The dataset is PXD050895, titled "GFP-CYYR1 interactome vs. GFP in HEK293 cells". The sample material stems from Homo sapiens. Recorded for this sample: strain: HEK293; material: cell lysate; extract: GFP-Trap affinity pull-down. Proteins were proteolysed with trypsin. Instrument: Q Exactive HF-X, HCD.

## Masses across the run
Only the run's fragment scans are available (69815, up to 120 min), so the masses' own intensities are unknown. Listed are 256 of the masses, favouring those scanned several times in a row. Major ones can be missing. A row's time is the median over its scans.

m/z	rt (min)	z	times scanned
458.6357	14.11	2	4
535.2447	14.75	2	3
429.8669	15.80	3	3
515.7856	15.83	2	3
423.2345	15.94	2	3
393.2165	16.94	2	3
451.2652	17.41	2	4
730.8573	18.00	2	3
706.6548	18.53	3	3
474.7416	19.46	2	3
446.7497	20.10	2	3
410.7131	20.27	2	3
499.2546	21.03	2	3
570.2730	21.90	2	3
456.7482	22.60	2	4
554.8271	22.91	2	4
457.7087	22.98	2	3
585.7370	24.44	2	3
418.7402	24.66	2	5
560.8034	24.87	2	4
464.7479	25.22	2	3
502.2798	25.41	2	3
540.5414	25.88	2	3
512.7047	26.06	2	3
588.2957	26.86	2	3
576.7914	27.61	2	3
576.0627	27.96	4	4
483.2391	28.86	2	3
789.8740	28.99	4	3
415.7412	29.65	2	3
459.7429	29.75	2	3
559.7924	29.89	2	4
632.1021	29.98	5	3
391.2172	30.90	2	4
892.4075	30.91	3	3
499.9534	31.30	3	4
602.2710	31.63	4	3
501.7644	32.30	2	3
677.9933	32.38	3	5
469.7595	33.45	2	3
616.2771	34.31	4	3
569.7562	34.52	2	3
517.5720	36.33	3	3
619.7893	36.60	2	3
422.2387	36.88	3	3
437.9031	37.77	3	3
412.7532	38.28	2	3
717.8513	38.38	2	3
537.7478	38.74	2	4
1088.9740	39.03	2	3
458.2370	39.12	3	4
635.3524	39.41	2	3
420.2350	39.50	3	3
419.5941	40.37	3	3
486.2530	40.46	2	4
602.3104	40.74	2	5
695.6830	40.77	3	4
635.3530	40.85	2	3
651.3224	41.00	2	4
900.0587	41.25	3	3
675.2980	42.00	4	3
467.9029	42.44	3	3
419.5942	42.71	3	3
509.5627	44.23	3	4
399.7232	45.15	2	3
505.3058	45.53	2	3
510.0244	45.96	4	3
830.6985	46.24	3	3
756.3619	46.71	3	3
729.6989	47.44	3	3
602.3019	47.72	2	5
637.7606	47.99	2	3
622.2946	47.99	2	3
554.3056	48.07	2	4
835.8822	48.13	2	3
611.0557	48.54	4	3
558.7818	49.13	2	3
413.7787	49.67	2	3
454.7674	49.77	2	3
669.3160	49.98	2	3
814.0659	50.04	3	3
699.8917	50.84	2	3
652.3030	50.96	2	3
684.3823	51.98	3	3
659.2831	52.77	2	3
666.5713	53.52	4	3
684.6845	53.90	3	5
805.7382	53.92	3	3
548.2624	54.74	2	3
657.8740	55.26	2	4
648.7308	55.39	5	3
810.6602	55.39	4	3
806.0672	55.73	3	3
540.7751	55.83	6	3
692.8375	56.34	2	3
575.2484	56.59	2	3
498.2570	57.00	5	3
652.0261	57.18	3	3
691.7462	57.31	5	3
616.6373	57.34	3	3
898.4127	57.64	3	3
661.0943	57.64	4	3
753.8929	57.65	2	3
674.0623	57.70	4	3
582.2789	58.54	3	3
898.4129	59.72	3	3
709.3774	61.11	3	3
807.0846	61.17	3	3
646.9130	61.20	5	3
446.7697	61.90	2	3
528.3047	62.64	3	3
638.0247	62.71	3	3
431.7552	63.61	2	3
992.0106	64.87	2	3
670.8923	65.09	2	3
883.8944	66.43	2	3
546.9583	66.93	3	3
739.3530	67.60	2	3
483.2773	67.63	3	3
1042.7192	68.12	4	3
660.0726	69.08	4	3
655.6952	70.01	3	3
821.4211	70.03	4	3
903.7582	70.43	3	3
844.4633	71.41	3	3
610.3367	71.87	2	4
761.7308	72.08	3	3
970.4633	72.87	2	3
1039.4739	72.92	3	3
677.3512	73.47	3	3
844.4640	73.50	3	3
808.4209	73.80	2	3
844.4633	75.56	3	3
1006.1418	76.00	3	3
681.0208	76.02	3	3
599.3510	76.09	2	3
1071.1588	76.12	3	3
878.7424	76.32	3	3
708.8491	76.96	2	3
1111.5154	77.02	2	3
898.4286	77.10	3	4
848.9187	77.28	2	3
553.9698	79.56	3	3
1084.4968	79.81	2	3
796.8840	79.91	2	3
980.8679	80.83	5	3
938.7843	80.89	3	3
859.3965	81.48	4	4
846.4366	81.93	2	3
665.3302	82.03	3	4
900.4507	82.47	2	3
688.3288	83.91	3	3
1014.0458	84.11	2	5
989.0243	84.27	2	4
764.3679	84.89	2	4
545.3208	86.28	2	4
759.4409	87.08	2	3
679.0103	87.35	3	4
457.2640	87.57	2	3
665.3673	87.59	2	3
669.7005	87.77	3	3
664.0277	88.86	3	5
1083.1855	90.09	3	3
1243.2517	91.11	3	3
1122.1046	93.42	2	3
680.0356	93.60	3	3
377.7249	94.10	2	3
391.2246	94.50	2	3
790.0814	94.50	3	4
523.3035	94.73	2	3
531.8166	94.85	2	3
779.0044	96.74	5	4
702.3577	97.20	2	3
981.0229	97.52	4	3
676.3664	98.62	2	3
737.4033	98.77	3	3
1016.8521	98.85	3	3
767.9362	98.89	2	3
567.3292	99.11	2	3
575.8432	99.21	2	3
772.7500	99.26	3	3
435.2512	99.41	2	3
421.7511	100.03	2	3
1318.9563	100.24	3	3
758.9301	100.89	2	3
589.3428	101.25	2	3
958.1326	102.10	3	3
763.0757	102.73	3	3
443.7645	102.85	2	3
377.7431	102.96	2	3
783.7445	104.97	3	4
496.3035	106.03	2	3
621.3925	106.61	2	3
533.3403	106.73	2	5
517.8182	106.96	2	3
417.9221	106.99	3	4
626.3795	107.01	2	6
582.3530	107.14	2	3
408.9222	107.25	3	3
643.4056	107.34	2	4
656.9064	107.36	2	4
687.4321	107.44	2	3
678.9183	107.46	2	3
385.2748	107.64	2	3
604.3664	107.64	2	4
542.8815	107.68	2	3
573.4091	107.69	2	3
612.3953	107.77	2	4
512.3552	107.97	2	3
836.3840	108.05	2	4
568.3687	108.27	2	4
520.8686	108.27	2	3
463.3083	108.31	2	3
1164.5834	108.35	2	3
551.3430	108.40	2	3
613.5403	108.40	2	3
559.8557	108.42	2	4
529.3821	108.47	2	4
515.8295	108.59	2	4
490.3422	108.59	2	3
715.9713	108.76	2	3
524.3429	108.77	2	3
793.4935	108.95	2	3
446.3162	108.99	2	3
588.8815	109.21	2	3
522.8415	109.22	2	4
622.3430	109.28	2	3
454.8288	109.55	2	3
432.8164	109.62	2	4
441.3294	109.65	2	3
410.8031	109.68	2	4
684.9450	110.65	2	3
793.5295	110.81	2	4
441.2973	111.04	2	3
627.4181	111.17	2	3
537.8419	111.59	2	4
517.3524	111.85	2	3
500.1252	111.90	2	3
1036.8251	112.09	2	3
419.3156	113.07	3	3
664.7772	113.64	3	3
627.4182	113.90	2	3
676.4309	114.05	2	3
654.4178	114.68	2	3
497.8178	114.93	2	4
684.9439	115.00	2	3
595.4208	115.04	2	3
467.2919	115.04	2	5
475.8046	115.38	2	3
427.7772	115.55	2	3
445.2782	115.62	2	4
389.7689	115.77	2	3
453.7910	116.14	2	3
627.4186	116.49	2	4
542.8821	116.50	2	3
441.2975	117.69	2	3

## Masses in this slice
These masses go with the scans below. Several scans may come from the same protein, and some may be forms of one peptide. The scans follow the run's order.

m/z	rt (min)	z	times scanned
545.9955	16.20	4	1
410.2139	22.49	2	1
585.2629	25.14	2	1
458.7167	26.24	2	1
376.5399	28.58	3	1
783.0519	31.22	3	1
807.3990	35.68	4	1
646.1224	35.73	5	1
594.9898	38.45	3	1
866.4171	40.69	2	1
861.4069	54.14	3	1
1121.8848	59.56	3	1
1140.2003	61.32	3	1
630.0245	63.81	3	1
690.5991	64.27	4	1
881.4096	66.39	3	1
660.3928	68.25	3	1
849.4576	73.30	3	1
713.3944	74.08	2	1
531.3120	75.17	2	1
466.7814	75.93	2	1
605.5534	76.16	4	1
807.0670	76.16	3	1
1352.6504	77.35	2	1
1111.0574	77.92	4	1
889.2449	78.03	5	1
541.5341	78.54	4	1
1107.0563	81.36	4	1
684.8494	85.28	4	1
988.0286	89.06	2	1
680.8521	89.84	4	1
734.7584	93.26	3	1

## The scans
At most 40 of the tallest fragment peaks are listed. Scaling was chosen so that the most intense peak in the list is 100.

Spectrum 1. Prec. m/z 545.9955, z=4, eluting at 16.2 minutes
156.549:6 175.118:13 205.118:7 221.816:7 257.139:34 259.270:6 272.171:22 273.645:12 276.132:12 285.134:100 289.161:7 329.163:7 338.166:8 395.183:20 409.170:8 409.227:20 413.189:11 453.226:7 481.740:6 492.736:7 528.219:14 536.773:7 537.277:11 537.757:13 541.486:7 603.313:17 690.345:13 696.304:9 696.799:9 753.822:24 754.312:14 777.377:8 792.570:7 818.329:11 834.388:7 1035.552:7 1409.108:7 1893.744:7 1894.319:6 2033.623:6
Suggested sequence: RRHYNGEAYEDDEHHPR (90%)
Source protein: DnaJ homolog subfamily A member 1 (DNAJA1, P31689)
Labelled peaks:
175.118  y1
205.118  y3++
272.171  y2
273.645  y4++
329.163  y5-H2O++
338.166  y5++
409.227  y3
492.736  b8++
541.486  precursor-H2O++++
696.304  b11++
753.822  b12++
818.329  b13++

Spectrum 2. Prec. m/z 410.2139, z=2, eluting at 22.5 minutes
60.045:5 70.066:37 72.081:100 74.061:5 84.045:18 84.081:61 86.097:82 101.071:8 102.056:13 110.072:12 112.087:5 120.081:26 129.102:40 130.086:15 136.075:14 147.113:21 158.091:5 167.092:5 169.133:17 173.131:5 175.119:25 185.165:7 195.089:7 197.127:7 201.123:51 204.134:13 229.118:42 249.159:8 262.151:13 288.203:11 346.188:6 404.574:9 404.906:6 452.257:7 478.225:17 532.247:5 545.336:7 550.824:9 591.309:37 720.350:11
Suggested sequence: VELSESR (99%)
Source protein: DNA replication licensing factor MCM3 (MCM3, P25205)
Labelled peaks:
60.045  S immonium
72.081  V immonium
84.045  E-H2O immonium
86.097  L/I immonium
102.056  E immonium
112.087  R-NH3 immonium
158.091  y1-NH3
175.119  y1
201.123  a2
229.118  b2
262.151  y2
478.225  y4
591.309  y5
720.350  y6

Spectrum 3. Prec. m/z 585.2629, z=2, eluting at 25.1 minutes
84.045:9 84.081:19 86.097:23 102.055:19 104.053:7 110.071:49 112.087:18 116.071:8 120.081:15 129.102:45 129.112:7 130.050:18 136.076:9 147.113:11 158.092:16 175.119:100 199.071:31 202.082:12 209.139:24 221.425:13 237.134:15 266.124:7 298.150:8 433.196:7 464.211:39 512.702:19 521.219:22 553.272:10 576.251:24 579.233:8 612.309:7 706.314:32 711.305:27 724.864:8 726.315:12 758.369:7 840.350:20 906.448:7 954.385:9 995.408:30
Suggested sequence: (ac)-SSARFDSSDR (99%)
Source protein: Crk-like protein (CRKL, P46109)
Labelled peaks:
102.055  a1
112.087  R-NH3 immonium
120.081  F immonium
129.112  R immonium
130.050  b1
158.092  y1-NH3
175.119  y1
199.071  b2-H2O
433.196  y7-NH3++
464.211  y4
576.251  precursor-H2O++
579.233  y5
706.314  b6
726.315  y6
995.408  b9

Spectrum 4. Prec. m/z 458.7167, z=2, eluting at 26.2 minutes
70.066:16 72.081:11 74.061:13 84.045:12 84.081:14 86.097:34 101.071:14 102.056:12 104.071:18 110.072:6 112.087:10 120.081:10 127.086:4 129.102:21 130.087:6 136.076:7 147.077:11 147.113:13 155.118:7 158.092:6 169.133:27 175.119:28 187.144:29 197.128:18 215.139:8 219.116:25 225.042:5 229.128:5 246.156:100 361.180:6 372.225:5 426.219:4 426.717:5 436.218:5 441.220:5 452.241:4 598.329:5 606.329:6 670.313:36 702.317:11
Suggested sequence: M(ox)VSAAFM(ox)K (90%)
Source protein: DNA replication licensing factor MCM3 (MCM3, P25205)
Labelled peaks:
72.081  V immonium
84.081  K-NH3 immonium
120.081  F immonium
129.102  y1-H2O
130.087  y1-NH3
147.113  y1
219.116  a2
426.717  precursor-CH4SO++
441.220  y3
670.313  y6

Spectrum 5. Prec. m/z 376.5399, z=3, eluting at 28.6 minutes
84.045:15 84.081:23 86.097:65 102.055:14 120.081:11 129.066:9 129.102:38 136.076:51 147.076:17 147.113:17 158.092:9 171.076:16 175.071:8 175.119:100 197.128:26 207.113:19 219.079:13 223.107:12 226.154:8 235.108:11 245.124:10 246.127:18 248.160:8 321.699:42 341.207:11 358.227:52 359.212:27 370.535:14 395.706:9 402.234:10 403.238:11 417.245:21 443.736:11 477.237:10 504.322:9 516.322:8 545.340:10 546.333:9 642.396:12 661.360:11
Suggested sequence: QLDEPKLER (99%)
Source protein: Eukaryotic translation initiation factor 4B (EIF4B, P23588)
Labelled peaks:
84.045  E-H2O immonium
84.081  K-NH3 immonium
86.097  L/I immonium
102.055  E immonium
158.092  y1-NH3
175.119  y1
321.699  y5++
370.535  precursor-H2O+++
417.245  y3
443.736  y7++
545.340  y4
642.396  y5

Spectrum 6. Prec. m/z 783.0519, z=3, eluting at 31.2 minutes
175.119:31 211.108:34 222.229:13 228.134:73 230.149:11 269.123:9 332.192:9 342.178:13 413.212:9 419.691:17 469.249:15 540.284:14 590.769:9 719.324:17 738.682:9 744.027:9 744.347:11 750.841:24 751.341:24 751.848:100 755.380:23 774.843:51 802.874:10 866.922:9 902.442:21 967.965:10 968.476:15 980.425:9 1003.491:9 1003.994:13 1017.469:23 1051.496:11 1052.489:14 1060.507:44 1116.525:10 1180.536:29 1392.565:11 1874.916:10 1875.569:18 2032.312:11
Suggested sequence: VQNATTKGPNGVYDFSQAHNAK (99%)
Source protein: Melanoma-associated antigen D1 (MAGED1, Q9Y5V3)
Labelled peaks:
211.108  b2-NH3
228.134  b2
230.149  internal TK
269.123  internal GPN
332.192  y3
342.178  b3
413.212  b4
469.249  y4
540.284  y5
590.769  y10++
755.380  y7
802.874  y15++
866.922  y16++
902.442  y8
967.965  y18++
1003.491  y19++
1003.994  y19++ M+1
1017.469  y9
1060.507  y20++
1180.536  y10

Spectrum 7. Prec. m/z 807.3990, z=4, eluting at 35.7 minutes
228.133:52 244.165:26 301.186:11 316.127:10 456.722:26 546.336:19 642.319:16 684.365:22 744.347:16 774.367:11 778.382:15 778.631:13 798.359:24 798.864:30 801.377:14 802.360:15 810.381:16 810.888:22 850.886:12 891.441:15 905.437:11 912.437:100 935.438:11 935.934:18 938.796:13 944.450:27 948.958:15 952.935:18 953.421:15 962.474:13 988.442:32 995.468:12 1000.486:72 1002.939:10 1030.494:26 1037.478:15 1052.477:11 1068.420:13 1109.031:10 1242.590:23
Compared with scan 6, this peptide measures about 879.43 Da heavier. Recurring here: that scan's b2. Shifted by that mass, divided by the ion's charge: that scan's y10++ to 1030.494 (y18++ here), y15++ to 1242.590 (y23++ here).
Suggested sequence: VQNATTKGPNGVYDFSQAHNAKDVPNTQPK (90%)
Source protein: Melanoma-associated antigen D1 (MAGED1, Q9Y5V3)
Labelled peaks:
228.133  b2
244.165  y2
684.365  y6
891.441  y16++
938.796  y26+++
948.958  y17++
962.474  y27+++
1000.486  y28+++
1030.494  y18++
1242.590  y23++

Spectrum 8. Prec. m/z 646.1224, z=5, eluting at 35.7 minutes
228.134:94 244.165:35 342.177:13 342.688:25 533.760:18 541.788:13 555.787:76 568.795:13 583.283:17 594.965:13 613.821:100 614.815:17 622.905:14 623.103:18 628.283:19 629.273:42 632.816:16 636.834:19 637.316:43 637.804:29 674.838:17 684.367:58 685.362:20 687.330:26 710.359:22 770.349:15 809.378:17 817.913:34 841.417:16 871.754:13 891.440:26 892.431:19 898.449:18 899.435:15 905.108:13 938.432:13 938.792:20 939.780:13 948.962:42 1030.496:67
Same neutral mass as scan 7, in a different charge state and at about the same time. Shared peaks include scan 7's b2, y2, y6, y16++, y17++, y18++ and y26+++.
Suggested sequence: VQNATTKGPNGVYDFSQAHNAKDVPNTQPK (90%)
Source protein: Melanoma-associated antigen D1 (MAGED1, Q9Y5V3)
Labelled peaks:
228.134  b2
244.165  y2
342.177  b3
342.688  y6++
684.367  y6
687.330  y18+++
710.359  y13++
817.913  y15++
891.440  y16++
898.449  y8
905.108  y25+++
938.792  y26+++
948.962  y17++
1030.496  y18++

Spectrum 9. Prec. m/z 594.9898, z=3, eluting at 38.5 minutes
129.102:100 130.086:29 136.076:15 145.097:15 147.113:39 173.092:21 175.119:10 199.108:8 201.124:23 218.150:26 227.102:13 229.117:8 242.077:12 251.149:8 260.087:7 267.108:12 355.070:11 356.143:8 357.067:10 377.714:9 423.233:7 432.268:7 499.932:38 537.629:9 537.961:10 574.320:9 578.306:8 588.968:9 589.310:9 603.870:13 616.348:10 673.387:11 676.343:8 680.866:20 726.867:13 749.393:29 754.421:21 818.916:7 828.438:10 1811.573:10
Suggested sequence: TAIHEVMEQGRVTIAK (99%)
Source protein: DNA replication licensing factor MCM3 (MCM3, P25205)
Labelled peaks:
129.102  y1-H2O
130.086  y1-NH3
145.097  a2
147.113  y1
173.092  b2
201.124  y2-NH3
218.150  y2
423.233  b4
499.932  y13+++
537.629  y14+++
537.961  y14+++ M+1
589.310  precursor-NH3+++
616.348  y11++
676.343  b12++
680.866  y12++
726.867  b13++
749.393  y13++

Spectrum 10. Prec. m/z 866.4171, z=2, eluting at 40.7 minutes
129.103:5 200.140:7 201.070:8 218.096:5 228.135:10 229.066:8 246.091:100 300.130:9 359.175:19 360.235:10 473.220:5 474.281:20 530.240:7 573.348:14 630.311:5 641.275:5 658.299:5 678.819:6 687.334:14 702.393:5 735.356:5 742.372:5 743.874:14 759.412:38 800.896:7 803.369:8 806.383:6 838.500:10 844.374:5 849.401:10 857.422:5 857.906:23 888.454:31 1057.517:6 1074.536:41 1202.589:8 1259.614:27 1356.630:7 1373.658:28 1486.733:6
Suggested sequence: MNINGQWEGEVNGRK (99%)
Source protein: Crk-like protein (CRKL, P46109)
Labelled peaks:
129.103  y1-H2O
200.140  internal NI-CO
218.096  a2
228.135  internal NI
229.066  b2-NH3
246.091  b2
300.130  internal NGQ
359.175  b3
360.235  y3
473.220  b4
474.281  y4
530.240  b5
573.348  y5
630.311  y11++
641.275  b6-NH3
658.299  b6
678.819  y12-NH3++
687.334  y12++
702.393  y6
735.356  y13-NH3++
743.874  y13++
759.412  y7
800.896  y14++
844.374  b7
857.906  precursor-NH3++
888.454  y8
1057.517  y9-NH3
1074.536  y9
1202.589  y10
1259.614  y11
1356.630  y12-NH3
1373.658  y12
1486.733  y13

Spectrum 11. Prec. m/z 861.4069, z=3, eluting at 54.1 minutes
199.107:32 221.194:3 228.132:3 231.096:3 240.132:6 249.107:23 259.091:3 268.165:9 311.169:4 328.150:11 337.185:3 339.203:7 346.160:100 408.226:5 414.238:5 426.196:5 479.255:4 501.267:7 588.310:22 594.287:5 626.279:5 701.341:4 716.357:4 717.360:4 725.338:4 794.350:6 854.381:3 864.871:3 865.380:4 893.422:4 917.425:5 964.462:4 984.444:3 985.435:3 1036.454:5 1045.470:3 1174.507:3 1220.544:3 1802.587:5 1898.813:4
Suggested sequence: VAPAPAAADAEVEQTDAESKDAVPTE (60%)
Source protein: A-kinase anchor protein 8 (AKAP8, O43823), if the peptide is right
Labelled peaks:
199.107  internal PT
231.096  y2-H2O
240.132  internal APA
249.107  y2
268.165  b3
311.169  internal APAA
328.150  y3-H2O
337.185  internal APAP
339.203  b4
346.160  y3
408.226  internal PAPAA
426.196  internal PAAAD
964.462  b11

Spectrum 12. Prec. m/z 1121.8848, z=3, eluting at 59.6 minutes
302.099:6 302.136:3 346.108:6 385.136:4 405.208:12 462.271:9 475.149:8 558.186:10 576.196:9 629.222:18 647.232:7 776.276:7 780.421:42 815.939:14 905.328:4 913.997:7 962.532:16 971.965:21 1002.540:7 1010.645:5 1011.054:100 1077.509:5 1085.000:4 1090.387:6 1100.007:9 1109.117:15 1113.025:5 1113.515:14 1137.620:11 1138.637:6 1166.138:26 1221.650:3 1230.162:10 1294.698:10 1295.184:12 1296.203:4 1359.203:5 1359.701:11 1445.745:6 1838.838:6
Suggested sequence: (ac)-MDGETAEEQGGPVPPPVAPGGPGLGGAPGGRREPK (90%)
Source protein: MAP kinase-activated protein kinase 3 (MAPKAPK3, Q16644)
Labelled peaks:
302.099  internal DGE
302.136  internal ETA
346.108  b3
462.271  internal PPPVA
475.149  b4
558.186  b5-H2O
576.196  b5
629.222  b6-H2O
647.232  b6
776.276  b7
780.421  y17++
815.939  y18++
905.328  b8
913.997  y20++
962.532  y21++
1002.540  y22-NH3++
1011.054  y22++
1090.387  b10
1109.117  y24++
1137.620  y25++
1166.138  y26++
1221.650  y27-NH3++
1230.162  y27++
1294.698  y28++
1359.203  y29++
1359.701  y29++ M+1
1445.745  y16-NH3

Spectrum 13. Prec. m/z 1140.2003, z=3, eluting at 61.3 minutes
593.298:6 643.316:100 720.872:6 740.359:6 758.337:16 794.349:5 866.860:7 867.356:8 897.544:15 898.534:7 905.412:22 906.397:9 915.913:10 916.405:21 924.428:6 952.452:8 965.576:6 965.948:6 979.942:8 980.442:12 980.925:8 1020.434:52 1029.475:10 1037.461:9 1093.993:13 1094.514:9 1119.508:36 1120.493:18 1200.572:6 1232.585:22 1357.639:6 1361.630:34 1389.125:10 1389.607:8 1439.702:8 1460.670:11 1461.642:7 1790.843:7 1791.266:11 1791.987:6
Suggested sequence: LLPERKEVEETDEM(ox)DQVELVDFDPNQER (90%)
Source protein: DnaJ homolog subfamily A member 1 (DNAJA1, P31689)
Labelled peaks:
643.316  y5
758.337  y6
905.412  y7
915.913  b15++
965.576  b8
979.942  b16++
980.442  b16++ M+1
1020.434  y8
1029.475  b17++
1093.993  b18++
1119.508  y9
1232.585  y10
1361.630  y11

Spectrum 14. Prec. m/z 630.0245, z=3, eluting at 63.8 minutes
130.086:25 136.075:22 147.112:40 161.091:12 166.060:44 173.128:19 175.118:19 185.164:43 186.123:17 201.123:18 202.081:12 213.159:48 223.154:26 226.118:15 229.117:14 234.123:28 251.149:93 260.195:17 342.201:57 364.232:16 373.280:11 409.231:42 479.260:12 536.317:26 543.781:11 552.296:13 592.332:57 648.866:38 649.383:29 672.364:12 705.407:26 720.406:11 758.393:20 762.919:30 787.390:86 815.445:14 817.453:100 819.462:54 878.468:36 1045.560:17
Suggested sequence: IHIDLPNEQARLDILK (90%)
Source protein: 26S proteasome regulatory subunit 10B (PSMC6, P62333)
Labelled peaks:
130.086  y1-NH3
147.112  y1
223.154  a2
251.149  b2
260.195  y2
364.232  b3
373.280  y3
479.260  b4
592.332  y15+++
648.866  y11++
705.407  y12++
758.393  b13++
762.919  y13++
819.462  y14++
Probable co-eluting peptide: VLEVPPVVYSR, 2+, precursor 629.36. Ions: y1 175.118, b2 213.159, b3 342.201, y6 720.406, y7 817.453, y9 1045.560

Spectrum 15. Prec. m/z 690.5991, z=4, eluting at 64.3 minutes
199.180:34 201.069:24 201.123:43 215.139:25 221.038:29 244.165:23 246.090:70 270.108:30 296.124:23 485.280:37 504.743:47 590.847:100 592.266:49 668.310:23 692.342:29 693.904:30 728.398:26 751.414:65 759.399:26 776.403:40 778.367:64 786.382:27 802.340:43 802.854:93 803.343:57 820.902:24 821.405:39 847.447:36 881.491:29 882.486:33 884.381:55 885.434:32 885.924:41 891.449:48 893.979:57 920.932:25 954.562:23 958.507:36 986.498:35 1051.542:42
Suggested sequence: MNINGQWEGEVN(deam)GRKGLFPFTHVK (85%)
Source protein: Crk-like protein (CRKL, P46109)
Labelled peaks:
246.090  b2
693.904  y12++
728.398  y6
751.414  y13++
893.979  y16++
958.507  y17++
1051.542  y18++

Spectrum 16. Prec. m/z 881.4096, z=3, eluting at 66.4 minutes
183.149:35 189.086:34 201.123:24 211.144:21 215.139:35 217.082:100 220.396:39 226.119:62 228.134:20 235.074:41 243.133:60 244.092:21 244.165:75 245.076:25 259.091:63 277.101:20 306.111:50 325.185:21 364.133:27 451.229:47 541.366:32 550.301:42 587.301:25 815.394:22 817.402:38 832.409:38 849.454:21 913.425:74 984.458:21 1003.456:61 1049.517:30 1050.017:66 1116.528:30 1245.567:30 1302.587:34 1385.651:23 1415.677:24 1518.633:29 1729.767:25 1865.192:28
Suggested sequence: KESLESEAELEGLQDAPAGPQVSEE (90%)
Source protein: Ankyrin repeat and MYND domain-containing protein 2 (ANKMY2, Q8IV38)
Labelled peaks:
226.119  internal PAG
259.091  y2-H2O
277.101  y2
325.185  internal PQV
364.133  y3
451.229  internal PAGPQ
587.301  b5
913.425  y9
984.458  y10
1003.456  b9
1116.528  b10
1245.567  b11
1302.587  b12
1415.677  b13
1729.767  b16

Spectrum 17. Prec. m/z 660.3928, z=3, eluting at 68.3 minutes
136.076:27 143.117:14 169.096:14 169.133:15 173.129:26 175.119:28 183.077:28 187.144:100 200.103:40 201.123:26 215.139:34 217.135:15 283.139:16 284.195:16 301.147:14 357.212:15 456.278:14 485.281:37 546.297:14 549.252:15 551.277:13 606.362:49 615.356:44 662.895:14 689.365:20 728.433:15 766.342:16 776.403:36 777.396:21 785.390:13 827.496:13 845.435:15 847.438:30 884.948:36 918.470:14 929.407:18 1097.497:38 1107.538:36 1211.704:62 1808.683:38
Suggested sequence: AQTALAVIPSSIVLPSQKR (99%)
Source protein: RING finger protein 37 (UBOX5, O94941)
Labelled peaks:
175.119  y1
183.077  b2-NH3
200.103  b2
283.139  b3-H2O
284.195  internal LAV
301.147  b3
357.212  internal TALA
485.281  b5
606.362  y11++
615.356  y5
662.895  y12++
728.433  y6
827.496  y7
1211.704  y11

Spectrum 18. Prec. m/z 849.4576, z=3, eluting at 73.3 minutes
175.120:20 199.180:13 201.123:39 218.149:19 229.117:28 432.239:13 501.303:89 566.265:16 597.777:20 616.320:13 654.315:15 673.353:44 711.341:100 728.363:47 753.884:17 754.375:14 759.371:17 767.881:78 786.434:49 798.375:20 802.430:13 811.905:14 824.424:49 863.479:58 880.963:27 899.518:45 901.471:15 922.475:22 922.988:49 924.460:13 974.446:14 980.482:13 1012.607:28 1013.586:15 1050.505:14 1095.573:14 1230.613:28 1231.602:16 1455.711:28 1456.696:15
Suggested sequence: DLENGSHIRGDINILLIGDPSVAK (90%)
Source protein: DNA replication licensing factor MCM3 (MCM3, P25205)
Labelled peaks:
201.123  a2
218.149  y2
229.117  b2
501.303  y5
597.777  b11++
654.315  b12++
673.353  y7
711.341  b13++
759.371  b14-NH3++
767.881  b14++
786.434  y8
824.424  b15++
880.963  b16++
899.518  y9
1012.607  y10

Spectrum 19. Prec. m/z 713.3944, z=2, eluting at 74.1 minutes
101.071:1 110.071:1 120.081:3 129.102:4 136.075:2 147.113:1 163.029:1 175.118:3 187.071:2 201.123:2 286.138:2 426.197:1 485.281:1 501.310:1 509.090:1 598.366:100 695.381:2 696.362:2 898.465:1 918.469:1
Suggested sequence: DAVLKLTDFGFAK at M+1 (85%)
Source protein: MAP kinase-activated protein kinase 3 (MAPKAPK3, Q16644)
Labelled peaks:
120.081  F immonium
129.102  y1-H2O
147.113  y1
187.071  b2
201.123  y2-NH3
286.138  b3
898.465  y8

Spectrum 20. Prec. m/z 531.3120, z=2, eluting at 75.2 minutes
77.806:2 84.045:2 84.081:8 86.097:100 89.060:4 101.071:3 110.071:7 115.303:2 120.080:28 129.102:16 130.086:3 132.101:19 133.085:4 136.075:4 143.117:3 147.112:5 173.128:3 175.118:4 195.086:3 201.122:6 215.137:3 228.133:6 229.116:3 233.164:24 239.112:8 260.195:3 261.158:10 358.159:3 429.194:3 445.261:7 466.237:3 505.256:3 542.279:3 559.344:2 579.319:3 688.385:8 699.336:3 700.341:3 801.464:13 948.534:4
Suggested sequence: LFIEDLAIK (90%)
Source protein: tRNA (guanosine(18)-2'-O)-methyltransferase TARBP1 (TARBP1, Q13395)
Labelled peaks:
84.045  E-H2O immonium
84.081  K-NH3 immonium
86.097  L/I immonium
120.080  F immonium
129.102  y1-H2O
130.086  y1-NH3
147.112  y1
201.122  internal DL-CO
229.116  internal DL
233.164  a2
260.195  y2
261.158  b2
358.159  internal IED
429.194  internal EDLA
559.344  y5
688.385  y6
801.464  y7
948.534  y8

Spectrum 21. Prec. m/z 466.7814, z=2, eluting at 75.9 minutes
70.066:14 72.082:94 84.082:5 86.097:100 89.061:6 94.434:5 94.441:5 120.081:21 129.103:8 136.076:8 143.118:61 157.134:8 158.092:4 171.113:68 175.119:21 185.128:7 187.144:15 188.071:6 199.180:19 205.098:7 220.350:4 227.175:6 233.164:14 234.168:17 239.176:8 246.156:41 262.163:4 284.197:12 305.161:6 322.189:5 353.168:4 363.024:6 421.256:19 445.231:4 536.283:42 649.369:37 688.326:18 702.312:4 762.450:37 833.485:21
Suggested sequence: VALLDVFR (99%)
Source protein: DNA replication licensing factor MCM3 (MCM3, P25205)
Labelled peaks:
72.082  V immonium
86.097  L/I immonium
120.081  F immonium
143.118  a2
157.134  internal AL-CO
158.092  y1-NH3
171.113  b2
175.119  y1
185.128  internal AL
199.180  internal LL-CO
227.175  internal LL
284.197  b3
305.161  y2-NH3
322.189  y2
421.256  y3
536.283  y4
649.369  y5
762.450  y6
833.485  y7

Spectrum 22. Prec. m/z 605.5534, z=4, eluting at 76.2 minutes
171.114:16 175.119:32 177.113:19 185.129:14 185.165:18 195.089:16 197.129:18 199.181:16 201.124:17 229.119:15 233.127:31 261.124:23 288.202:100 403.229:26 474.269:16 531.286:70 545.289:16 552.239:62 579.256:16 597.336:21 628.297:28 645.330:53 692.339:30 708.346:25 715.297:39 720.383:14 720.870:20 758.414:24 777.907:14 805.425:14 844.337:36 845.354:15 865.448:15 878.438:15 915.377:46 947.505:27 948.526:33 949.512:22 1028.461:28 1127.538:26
Suggested sequence: HGEIDYEAIVKLSDGFNGADLR (99%)
Source protein: 26S proteasome regulatory subunit 10B (PSMC6, P62333)
Labelled peaks:
175.119  y1
185.129  internal AI
195.089  b2
201.124  internal LS
229.119  internal ID
288.202  y2
403.229  y3
474.269  y4
531.286  y5
552.239  b5
628.297  y6-NH3
645.330  y6
715.297  b6
844.337  b7
915.377  b8
1028.461  b9
1127.538  b10

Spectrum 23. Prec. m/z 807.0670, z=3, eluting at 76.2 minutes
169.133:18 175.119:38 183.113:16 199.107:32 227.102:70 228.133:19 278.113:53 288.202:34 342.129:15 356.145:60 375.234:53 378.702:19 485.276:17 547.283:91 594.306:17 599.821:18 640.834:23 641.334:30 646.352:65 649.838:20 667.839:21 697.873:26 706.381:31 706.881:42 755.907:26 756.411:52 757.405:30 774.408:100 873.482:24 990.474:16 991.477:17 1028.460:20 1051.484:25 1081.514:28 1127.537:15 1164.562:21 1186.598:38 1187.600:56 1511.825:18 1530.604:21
Same neutral mass as scan 22, in a different charge state and at about the same time. Shared peaks include scan 22's b9, b10, y1 and y2.
Suggested sequence: HGEIDYEAIVKLSDGFNGADLR (90%)
Source protein: 26S proteasome regulatory subunit 10B (PSMC6, P62333)
Labelled peaks:
175.119  y1
288.202  y2
1028.460  b9
1051.484  y10
1127.537  b10
1164.562  y11

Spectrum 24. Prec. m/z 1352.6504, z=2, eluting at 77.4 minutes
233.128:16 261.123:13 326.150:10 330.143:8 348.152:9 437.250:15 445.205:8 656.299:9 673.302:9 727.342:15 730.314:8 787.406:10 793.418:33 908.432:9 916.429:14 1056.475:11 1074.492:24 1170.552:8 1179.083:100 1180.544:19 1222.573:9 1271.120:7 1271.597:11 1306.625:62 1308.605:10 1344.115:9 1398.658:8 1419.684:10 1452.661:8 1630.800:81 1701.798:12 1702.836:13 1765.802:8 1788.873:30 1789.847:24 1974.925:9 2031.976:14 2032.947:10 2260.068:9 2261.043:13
Suggested sequence: YPSPPMGSVSAPNLPTAEDNLEYVR (99%)
Source protein: Crk-like protein (CRKL, P46109)
Labelled peaks:
233.128  a2
261.123  b2
326.150  internal PPM
330.143  b3-H2O
348.152  b3
437.250  y3
445.205  b4
673.302  b6
730.314  b7
793.418  y6
908.432  y7
916.429  b9
1056.475  b11-H2O
1074.492  b11
1170.552  y22-NH3++
1179.083  y22++
1222.573  y23++
1271.120  y24++
1306.625  y11
1344.115  precursor-NH3++
1398.658  b14
1419.684  y12
1630.800  y14
1788.873  y16
2031.976  y19
2260.068  y21

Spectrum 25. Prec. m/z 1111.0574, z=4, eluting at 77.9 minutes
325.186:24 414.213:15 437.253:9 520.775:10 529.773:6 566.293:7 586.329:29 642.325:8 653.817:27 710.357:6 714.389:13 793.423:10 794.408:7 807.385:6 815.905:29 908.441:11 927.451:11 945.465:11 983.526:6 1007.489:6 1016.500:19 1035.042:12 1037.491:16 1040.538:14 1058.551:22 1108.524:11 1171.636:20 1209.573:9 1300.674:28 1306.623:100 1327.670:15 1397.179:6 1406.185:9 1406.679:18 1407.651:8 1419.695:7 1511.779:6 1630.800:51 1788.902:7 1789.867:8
Relative to scan 24, the neutral mass is about 1736.91 Da heavier. Shared peaks include scan 24's y3, y6, y7, y11, y12 and y14.
Suggested sequence: IHYLDTTTLIEPAPRYPSPPM(ox)GSVSAPNLPTAEDNLEYVR (90%)
Source protein: Crk-like protein (CRKL, P46109)
Labelled peaks:
325.186  internal PNL
414.213  b3
437.253  y3
520.775  b9-H2O++
529.773  b9++
566.293  y4
586.329  b10++
642.325  b5
653.817  y11++
710.357  y12++
793.423  y6
807.385  y14-NH3++
815.905  y14++
908.441  y7
927.451  b8-H2O
945.465  b8
1007.489  y19-H2O++
1016.500  y19++
1035.042  b18++
1037.491  y8
1040.538  b9-H2O
1058.551  b9
1108.524  y9
1171.636  b10
1209.573  y10
1300.674  b11
1306.623  y11
1397.179  b26-H2O++
1406.185  b26++
1406.679  b26++ M+1
1419.695  y12
1630.800  y14

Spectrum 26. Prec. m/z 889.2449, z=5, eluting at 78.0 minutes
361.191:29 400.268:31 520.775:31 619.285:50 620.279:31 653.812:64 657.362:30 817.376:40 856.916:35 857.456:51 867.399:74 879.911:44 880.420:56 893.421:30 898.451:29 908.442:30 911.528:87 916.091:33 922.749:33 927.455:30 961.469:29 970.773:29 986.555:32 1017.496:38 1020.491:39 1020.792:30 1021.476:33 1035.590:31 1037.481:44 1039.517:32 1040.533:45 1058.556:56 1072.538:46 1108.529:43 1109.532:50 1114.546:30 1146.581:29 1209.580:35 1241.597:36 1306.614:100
Suggested sequence: IHYLDTTTLIEPAPRYPSPPM(ox)GSVSAPNLPTAEDNLEYVR at M+1 (55%)
Source protein: Crk-like protein (CRKL, P46109), if the peptide is right
Labelled peaks:
520.775  b9-H2O++
653.812  y11++
908.442  y7
927.455  b8-H2O
1037.481  y8
1040.533  b9-H2O
1058.556  b9
1108.529  y9
1109.532  y9 M+1
1209.580  y10
1306.614  y11

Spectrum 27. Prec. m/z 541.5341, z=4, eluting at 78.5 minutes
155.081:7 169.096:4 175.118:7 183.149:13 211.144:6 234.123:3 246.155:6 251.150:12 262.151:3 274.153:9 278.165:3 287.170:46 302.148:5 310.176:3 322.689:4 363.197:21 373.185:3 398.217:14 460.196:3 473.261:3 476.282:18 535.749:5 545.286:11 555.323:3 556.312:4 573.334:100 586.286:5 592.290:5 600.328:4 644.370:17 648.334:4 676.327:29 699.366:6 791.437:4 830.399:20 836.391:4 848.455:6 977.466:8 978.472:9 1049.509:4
Suggested sequence: KIGDQEFDHLPALLEFYK (85%)
Source protein: Crk-like protein (CRKL, P46109)
Labelled peaks:
310.176  y2
398.217  y6-NH3++
535.749  b9++
586.286  y4
592.290  b10++
676.327  b12++
699.366  y5

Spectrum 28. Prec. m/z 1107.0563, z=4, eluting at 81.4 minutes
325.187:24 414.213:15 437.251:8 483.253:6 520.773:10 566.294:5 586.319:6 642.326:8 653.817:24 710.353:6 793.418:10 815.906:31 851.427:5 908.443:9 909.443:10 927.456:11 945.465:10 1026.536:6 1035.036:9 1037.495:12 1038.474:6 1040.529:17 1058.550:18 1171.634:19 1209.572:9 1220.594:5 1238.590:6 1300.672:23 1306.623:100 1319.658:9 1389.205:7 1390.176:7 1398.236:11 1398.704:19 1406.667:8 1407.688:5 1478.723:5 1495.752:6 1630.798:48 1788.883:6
Relative to scan 25, this peptide measures about 16.00 Da lighter. The peaks in common include that scan's y7, y8, y10, y11, y11++, y12++, y14 and y14++.
Suggested sequence: IHYLDTTTLIEPAPRYPSPPMGSVSAPNLPTAEDNLEYVR (90%)
Source protein: Crk-like protein (CRKL, P46109)
Labelled peaks:
325.187  internal PNL
414.213  b3
437.251  y3
520.773  b9-H2O++
566.294  y4
586.319  b10++
642.326  b5
653.817  y11++
710.353  y12++
793.418  y6
815.906  y14++
851.427  y15++
908.443  y7
909.443  y7 M+1
927.456  b8-H2O
945.465  b8
1026.536  b18-NH3++
1035.036  b18++
1037.495  y8
1040.529  b29+++
1058.550  b9
1171.634  b10
1209.572  y10
1300.672  b11
1306.623  y11
1389.205  b26-H2O++
1630.798  y14
1788.883  y16

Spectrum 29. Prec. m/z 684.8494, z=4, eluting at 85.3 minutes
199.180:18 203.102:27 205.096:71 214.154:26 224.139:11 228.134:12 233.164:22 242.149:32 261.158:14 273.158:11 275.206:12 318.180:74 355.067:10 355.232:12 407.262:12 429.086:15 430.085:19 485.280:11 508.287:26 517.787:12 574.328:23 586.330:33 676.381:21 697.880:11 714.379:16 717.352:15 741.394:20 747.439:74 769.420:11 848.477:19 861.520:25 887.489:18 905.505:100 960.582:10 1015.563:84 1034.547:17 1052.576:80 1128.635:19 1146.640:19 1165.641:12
Suggested sequence: TTEQDLKEYFSTFGEVLM(ox)VQVKK (90%)
Source protein: TAR DNA-binding protein 43 (TARDBP, Q13148)
Labelled peaks:
203.102  b2
275.206  y2
697.880  y12++
741.394  y13++
861.520  y7
960.582  y8
1128.635  y10-H2O
1146.640  y10

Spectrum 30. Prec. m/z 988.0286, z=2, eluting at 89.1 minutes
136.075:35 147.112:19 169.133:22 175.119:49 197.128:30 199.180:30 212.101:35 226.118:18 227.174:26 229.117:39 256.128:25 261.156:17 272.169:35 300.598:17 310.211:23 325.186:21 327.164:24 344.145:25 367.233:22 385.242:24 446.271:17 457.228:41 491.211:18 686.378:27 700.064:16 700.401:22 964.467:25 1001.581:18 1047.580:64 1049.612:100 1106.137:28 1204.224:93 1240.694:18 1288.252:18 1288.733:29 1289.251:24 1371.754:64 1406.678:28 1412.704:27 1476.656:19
Suggested sequence: LDLDFPNLPYLLDGKNK (90%)
Source protein: Glutathione S-transferase Mu 3 (GSTM3, P21266)
Labelled peaks:
136.075  Y immonium
147.112  y1
229.117  b2
261.156  y2
325.186  internal PNL
344.145  internal DLD
446.271  y4
457.228  b4
491.211  internal DLDF
686.378  y12++
1047.580  y9
1371.754  y12

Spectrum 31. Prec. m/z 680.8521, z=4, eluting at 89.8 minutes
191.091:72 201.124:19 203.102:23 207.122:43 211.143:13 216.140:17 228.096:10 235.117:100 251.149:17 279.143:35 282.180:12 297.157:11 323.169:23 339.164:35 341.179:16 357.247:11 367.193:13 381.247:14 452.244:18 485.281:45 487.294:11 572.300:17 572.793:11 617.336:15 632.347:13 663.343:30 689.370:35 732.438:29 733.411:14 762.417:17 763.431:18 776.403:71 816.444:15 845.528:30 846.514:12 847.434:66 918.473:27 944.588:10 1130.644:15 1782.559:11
Against scan 29, this peptide measures about 15.99 Da lighter. Recurring here: scan 29's b2. Moved by the same mass, divided by the ion's charge: that scan's y7 to 845.528, y8 to 944.588, y10 to 1130.644, y13++ to 733.411.
Suggested sequence: TTEQDLKEYFSTFGEVLMVQVKK (90%)
Source protein: TAR DNA-binding protein 43 (TARDBP, Q13148)
Labelled peaks:
203.102  b2
357.247  y3-NH3
732.438  y6
733.411  y13++
845.528  y7
944.588  y8
1130.644  y10

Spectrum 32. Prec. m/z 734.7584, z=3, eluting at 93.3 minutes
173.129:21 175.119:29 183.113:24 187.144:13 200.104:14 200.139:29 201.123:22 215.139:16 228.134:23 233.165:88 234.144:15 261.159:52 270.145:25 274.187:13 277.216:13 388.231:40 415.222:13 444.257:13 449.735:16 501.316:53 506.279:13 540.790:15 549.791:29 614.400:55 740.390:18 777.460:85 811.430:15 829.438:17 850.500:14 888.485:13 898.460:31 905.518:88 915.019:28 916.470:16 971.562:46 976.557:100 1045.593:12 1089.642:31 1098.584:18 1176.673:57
Suggested sequence: LFIEDLAIKLLDKDELVSK (60%)
Source protein: tRNA (guanosine(18)-2'-O)-methyltransferase TARBP1 (TARBP1, Q13395), if the peptide is right
Labelled peaks:
215.139  y4-NH3++
233.165  a2
234.144  y2
261.159  b2
850.500  y15++
915.019  y16++
916.470  y8-NH3
971.562  y17++
976.557  b17-NH3++

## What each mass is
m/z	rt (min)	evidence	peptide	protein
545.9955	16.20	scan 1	RRHYNGEAYEDDEHHPR	DNAJA1
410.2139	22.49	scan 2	VELSESR	MCM3
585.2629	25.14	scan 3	(ac)-SSARFDSSDR	CRKL
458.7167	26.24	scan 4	M(ox)VSAAFM(ox)K	MCM3
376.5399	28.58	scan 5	QLDEPKLER	EIF4B
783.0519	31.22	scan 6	VQNATTKGPNGVYDFSQAHNAK	MAGED1
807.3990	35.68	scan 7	VQNATTKGPNGVYDFSQAHNAKDVPNTQPK	MAGED1
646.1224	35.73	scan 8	VQNATTKGPNGVYDFSQAHNAKDVPNTQPK	MAGED1
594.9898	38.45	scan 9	TAIHEVMEQGRVTIAK	MCM3
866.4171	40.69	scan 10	MNINGQWEGEVNGRK	CRKL
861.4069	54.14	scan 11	VAPAPAAADAEVEQTDAESKDAVPTE (uncertain)	AKAP8, if the peptide is right
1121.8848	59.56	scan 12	(ac)-MDGETAEEQGGPVPPPVAPGGPGLGGAPGGRREPK	MAPKAPK3
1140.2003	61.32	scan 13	LLPERKEVEETDEM(ox)DQVELVDFDPNQER	DNAJA1
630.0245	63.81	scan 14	IHIDLPNEQARLDILK	PSMC6
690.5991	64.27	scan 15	MNINGQWEGEVN(deam)GRKGLFPFTHVK	CRKL
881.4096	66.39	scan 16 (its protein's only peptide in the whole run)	KESLESEAELEGLQDAPAGPQVSEE	ANKMY2 (rests on one peptide)
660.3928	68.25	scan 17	AQTALAVIPSSIVLPSQKR	UBOX5
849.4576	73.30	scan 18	DLENGSHIRGDINILLIGDPSVAK	MCM3
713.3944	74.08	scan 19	DAVLKLTDFGFAK at M+1	MAPKAPK3
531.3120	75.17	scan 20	LFIEDLAIK	TARBP1
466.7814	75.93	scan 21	VALLDVFR	MCM3
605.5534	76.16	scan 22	HGEIDYEAIVKLSDGFNGADLR	PSMC6
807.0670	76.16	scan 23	HGEIDYEAIVKLSDGFNGADLR	PSMC6
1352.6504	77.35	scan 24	YPSPPMGSVSAPNLPTAEDNLEYVR	CRKL
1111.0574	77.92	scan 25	IHYLDTTTLIEPAPRYPSPPM(ox)GSVSAPNLPTAEDNLEYVR	CRKL
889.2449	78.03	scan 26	IHYLDTTTLIEPAPRYPSPPM(ox)GSVSAPNLPTAEDNLEYVR at M+1 (uncertain)	CRKL, if the peptide is right
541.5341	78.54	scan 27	KIGDQEFDHLPALLEFYK	CRKL
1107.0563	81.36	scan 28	IHYLDTTTLIEPAPRYPSPPMGSVSAPNLPTAEDNLEYVR	CRKL
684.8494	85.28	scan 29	TTEQDLKEYFSTFGEVLM(ox)VQVKK	TARDBP
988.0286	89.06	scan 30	LDLDFPNLPYLLDGKNK	GSTM3
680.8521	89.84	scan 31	TTEQDLKEYFSTFGEVLMVQVKK	TARDBP
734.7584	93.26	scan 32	LFIEDLAIKLLDKDELVSK (uncertain)	TARBP1, if the peptide is right

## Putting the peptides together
- Scans 1 and 13: 2 peptides of DnaJ homolog subfamily A member 1 (DNAJA1, P31689). These scans cover residues 345-389 of its 397 residues.
- Scans 2, 4, 9, 18 and 21: 5 peptides of DNA replication licensing factor MCM3 (MCM3, P25205). These scans cover residues 328-351, 420-435, 562-569, 737-743 and 749-756 of its 808 residues.
- Scans 3, 10, 15, 24, 25, 27 and 28: 6 peptides of Crk-like protein (CRKL, P46109). These scans cover residues 2-11, 72-129 and 269-292 of its 303 residues. Scan 26 may belong here too.
- Scans 6, 7 and 8: 2 peptides of Melanoma-associated antigen D1 (MAGED1, Q9Y5V3). These scans cover residues 80-109 of its 778 residues.
- Scans 12 and 19: 2 peptides of MAP kinase-activated protein kinase 3 (MAPKAPK3, Q16644). These scans cover residues 1-35 and 180-192 of its 382 residues.
- Scans 14, 22 and 23: 2 peptides of 26S proteasome regulatory subunit 10B (PSMC6, P62333). These scans cover residues 299-314 and 323-344 of its 389 residues.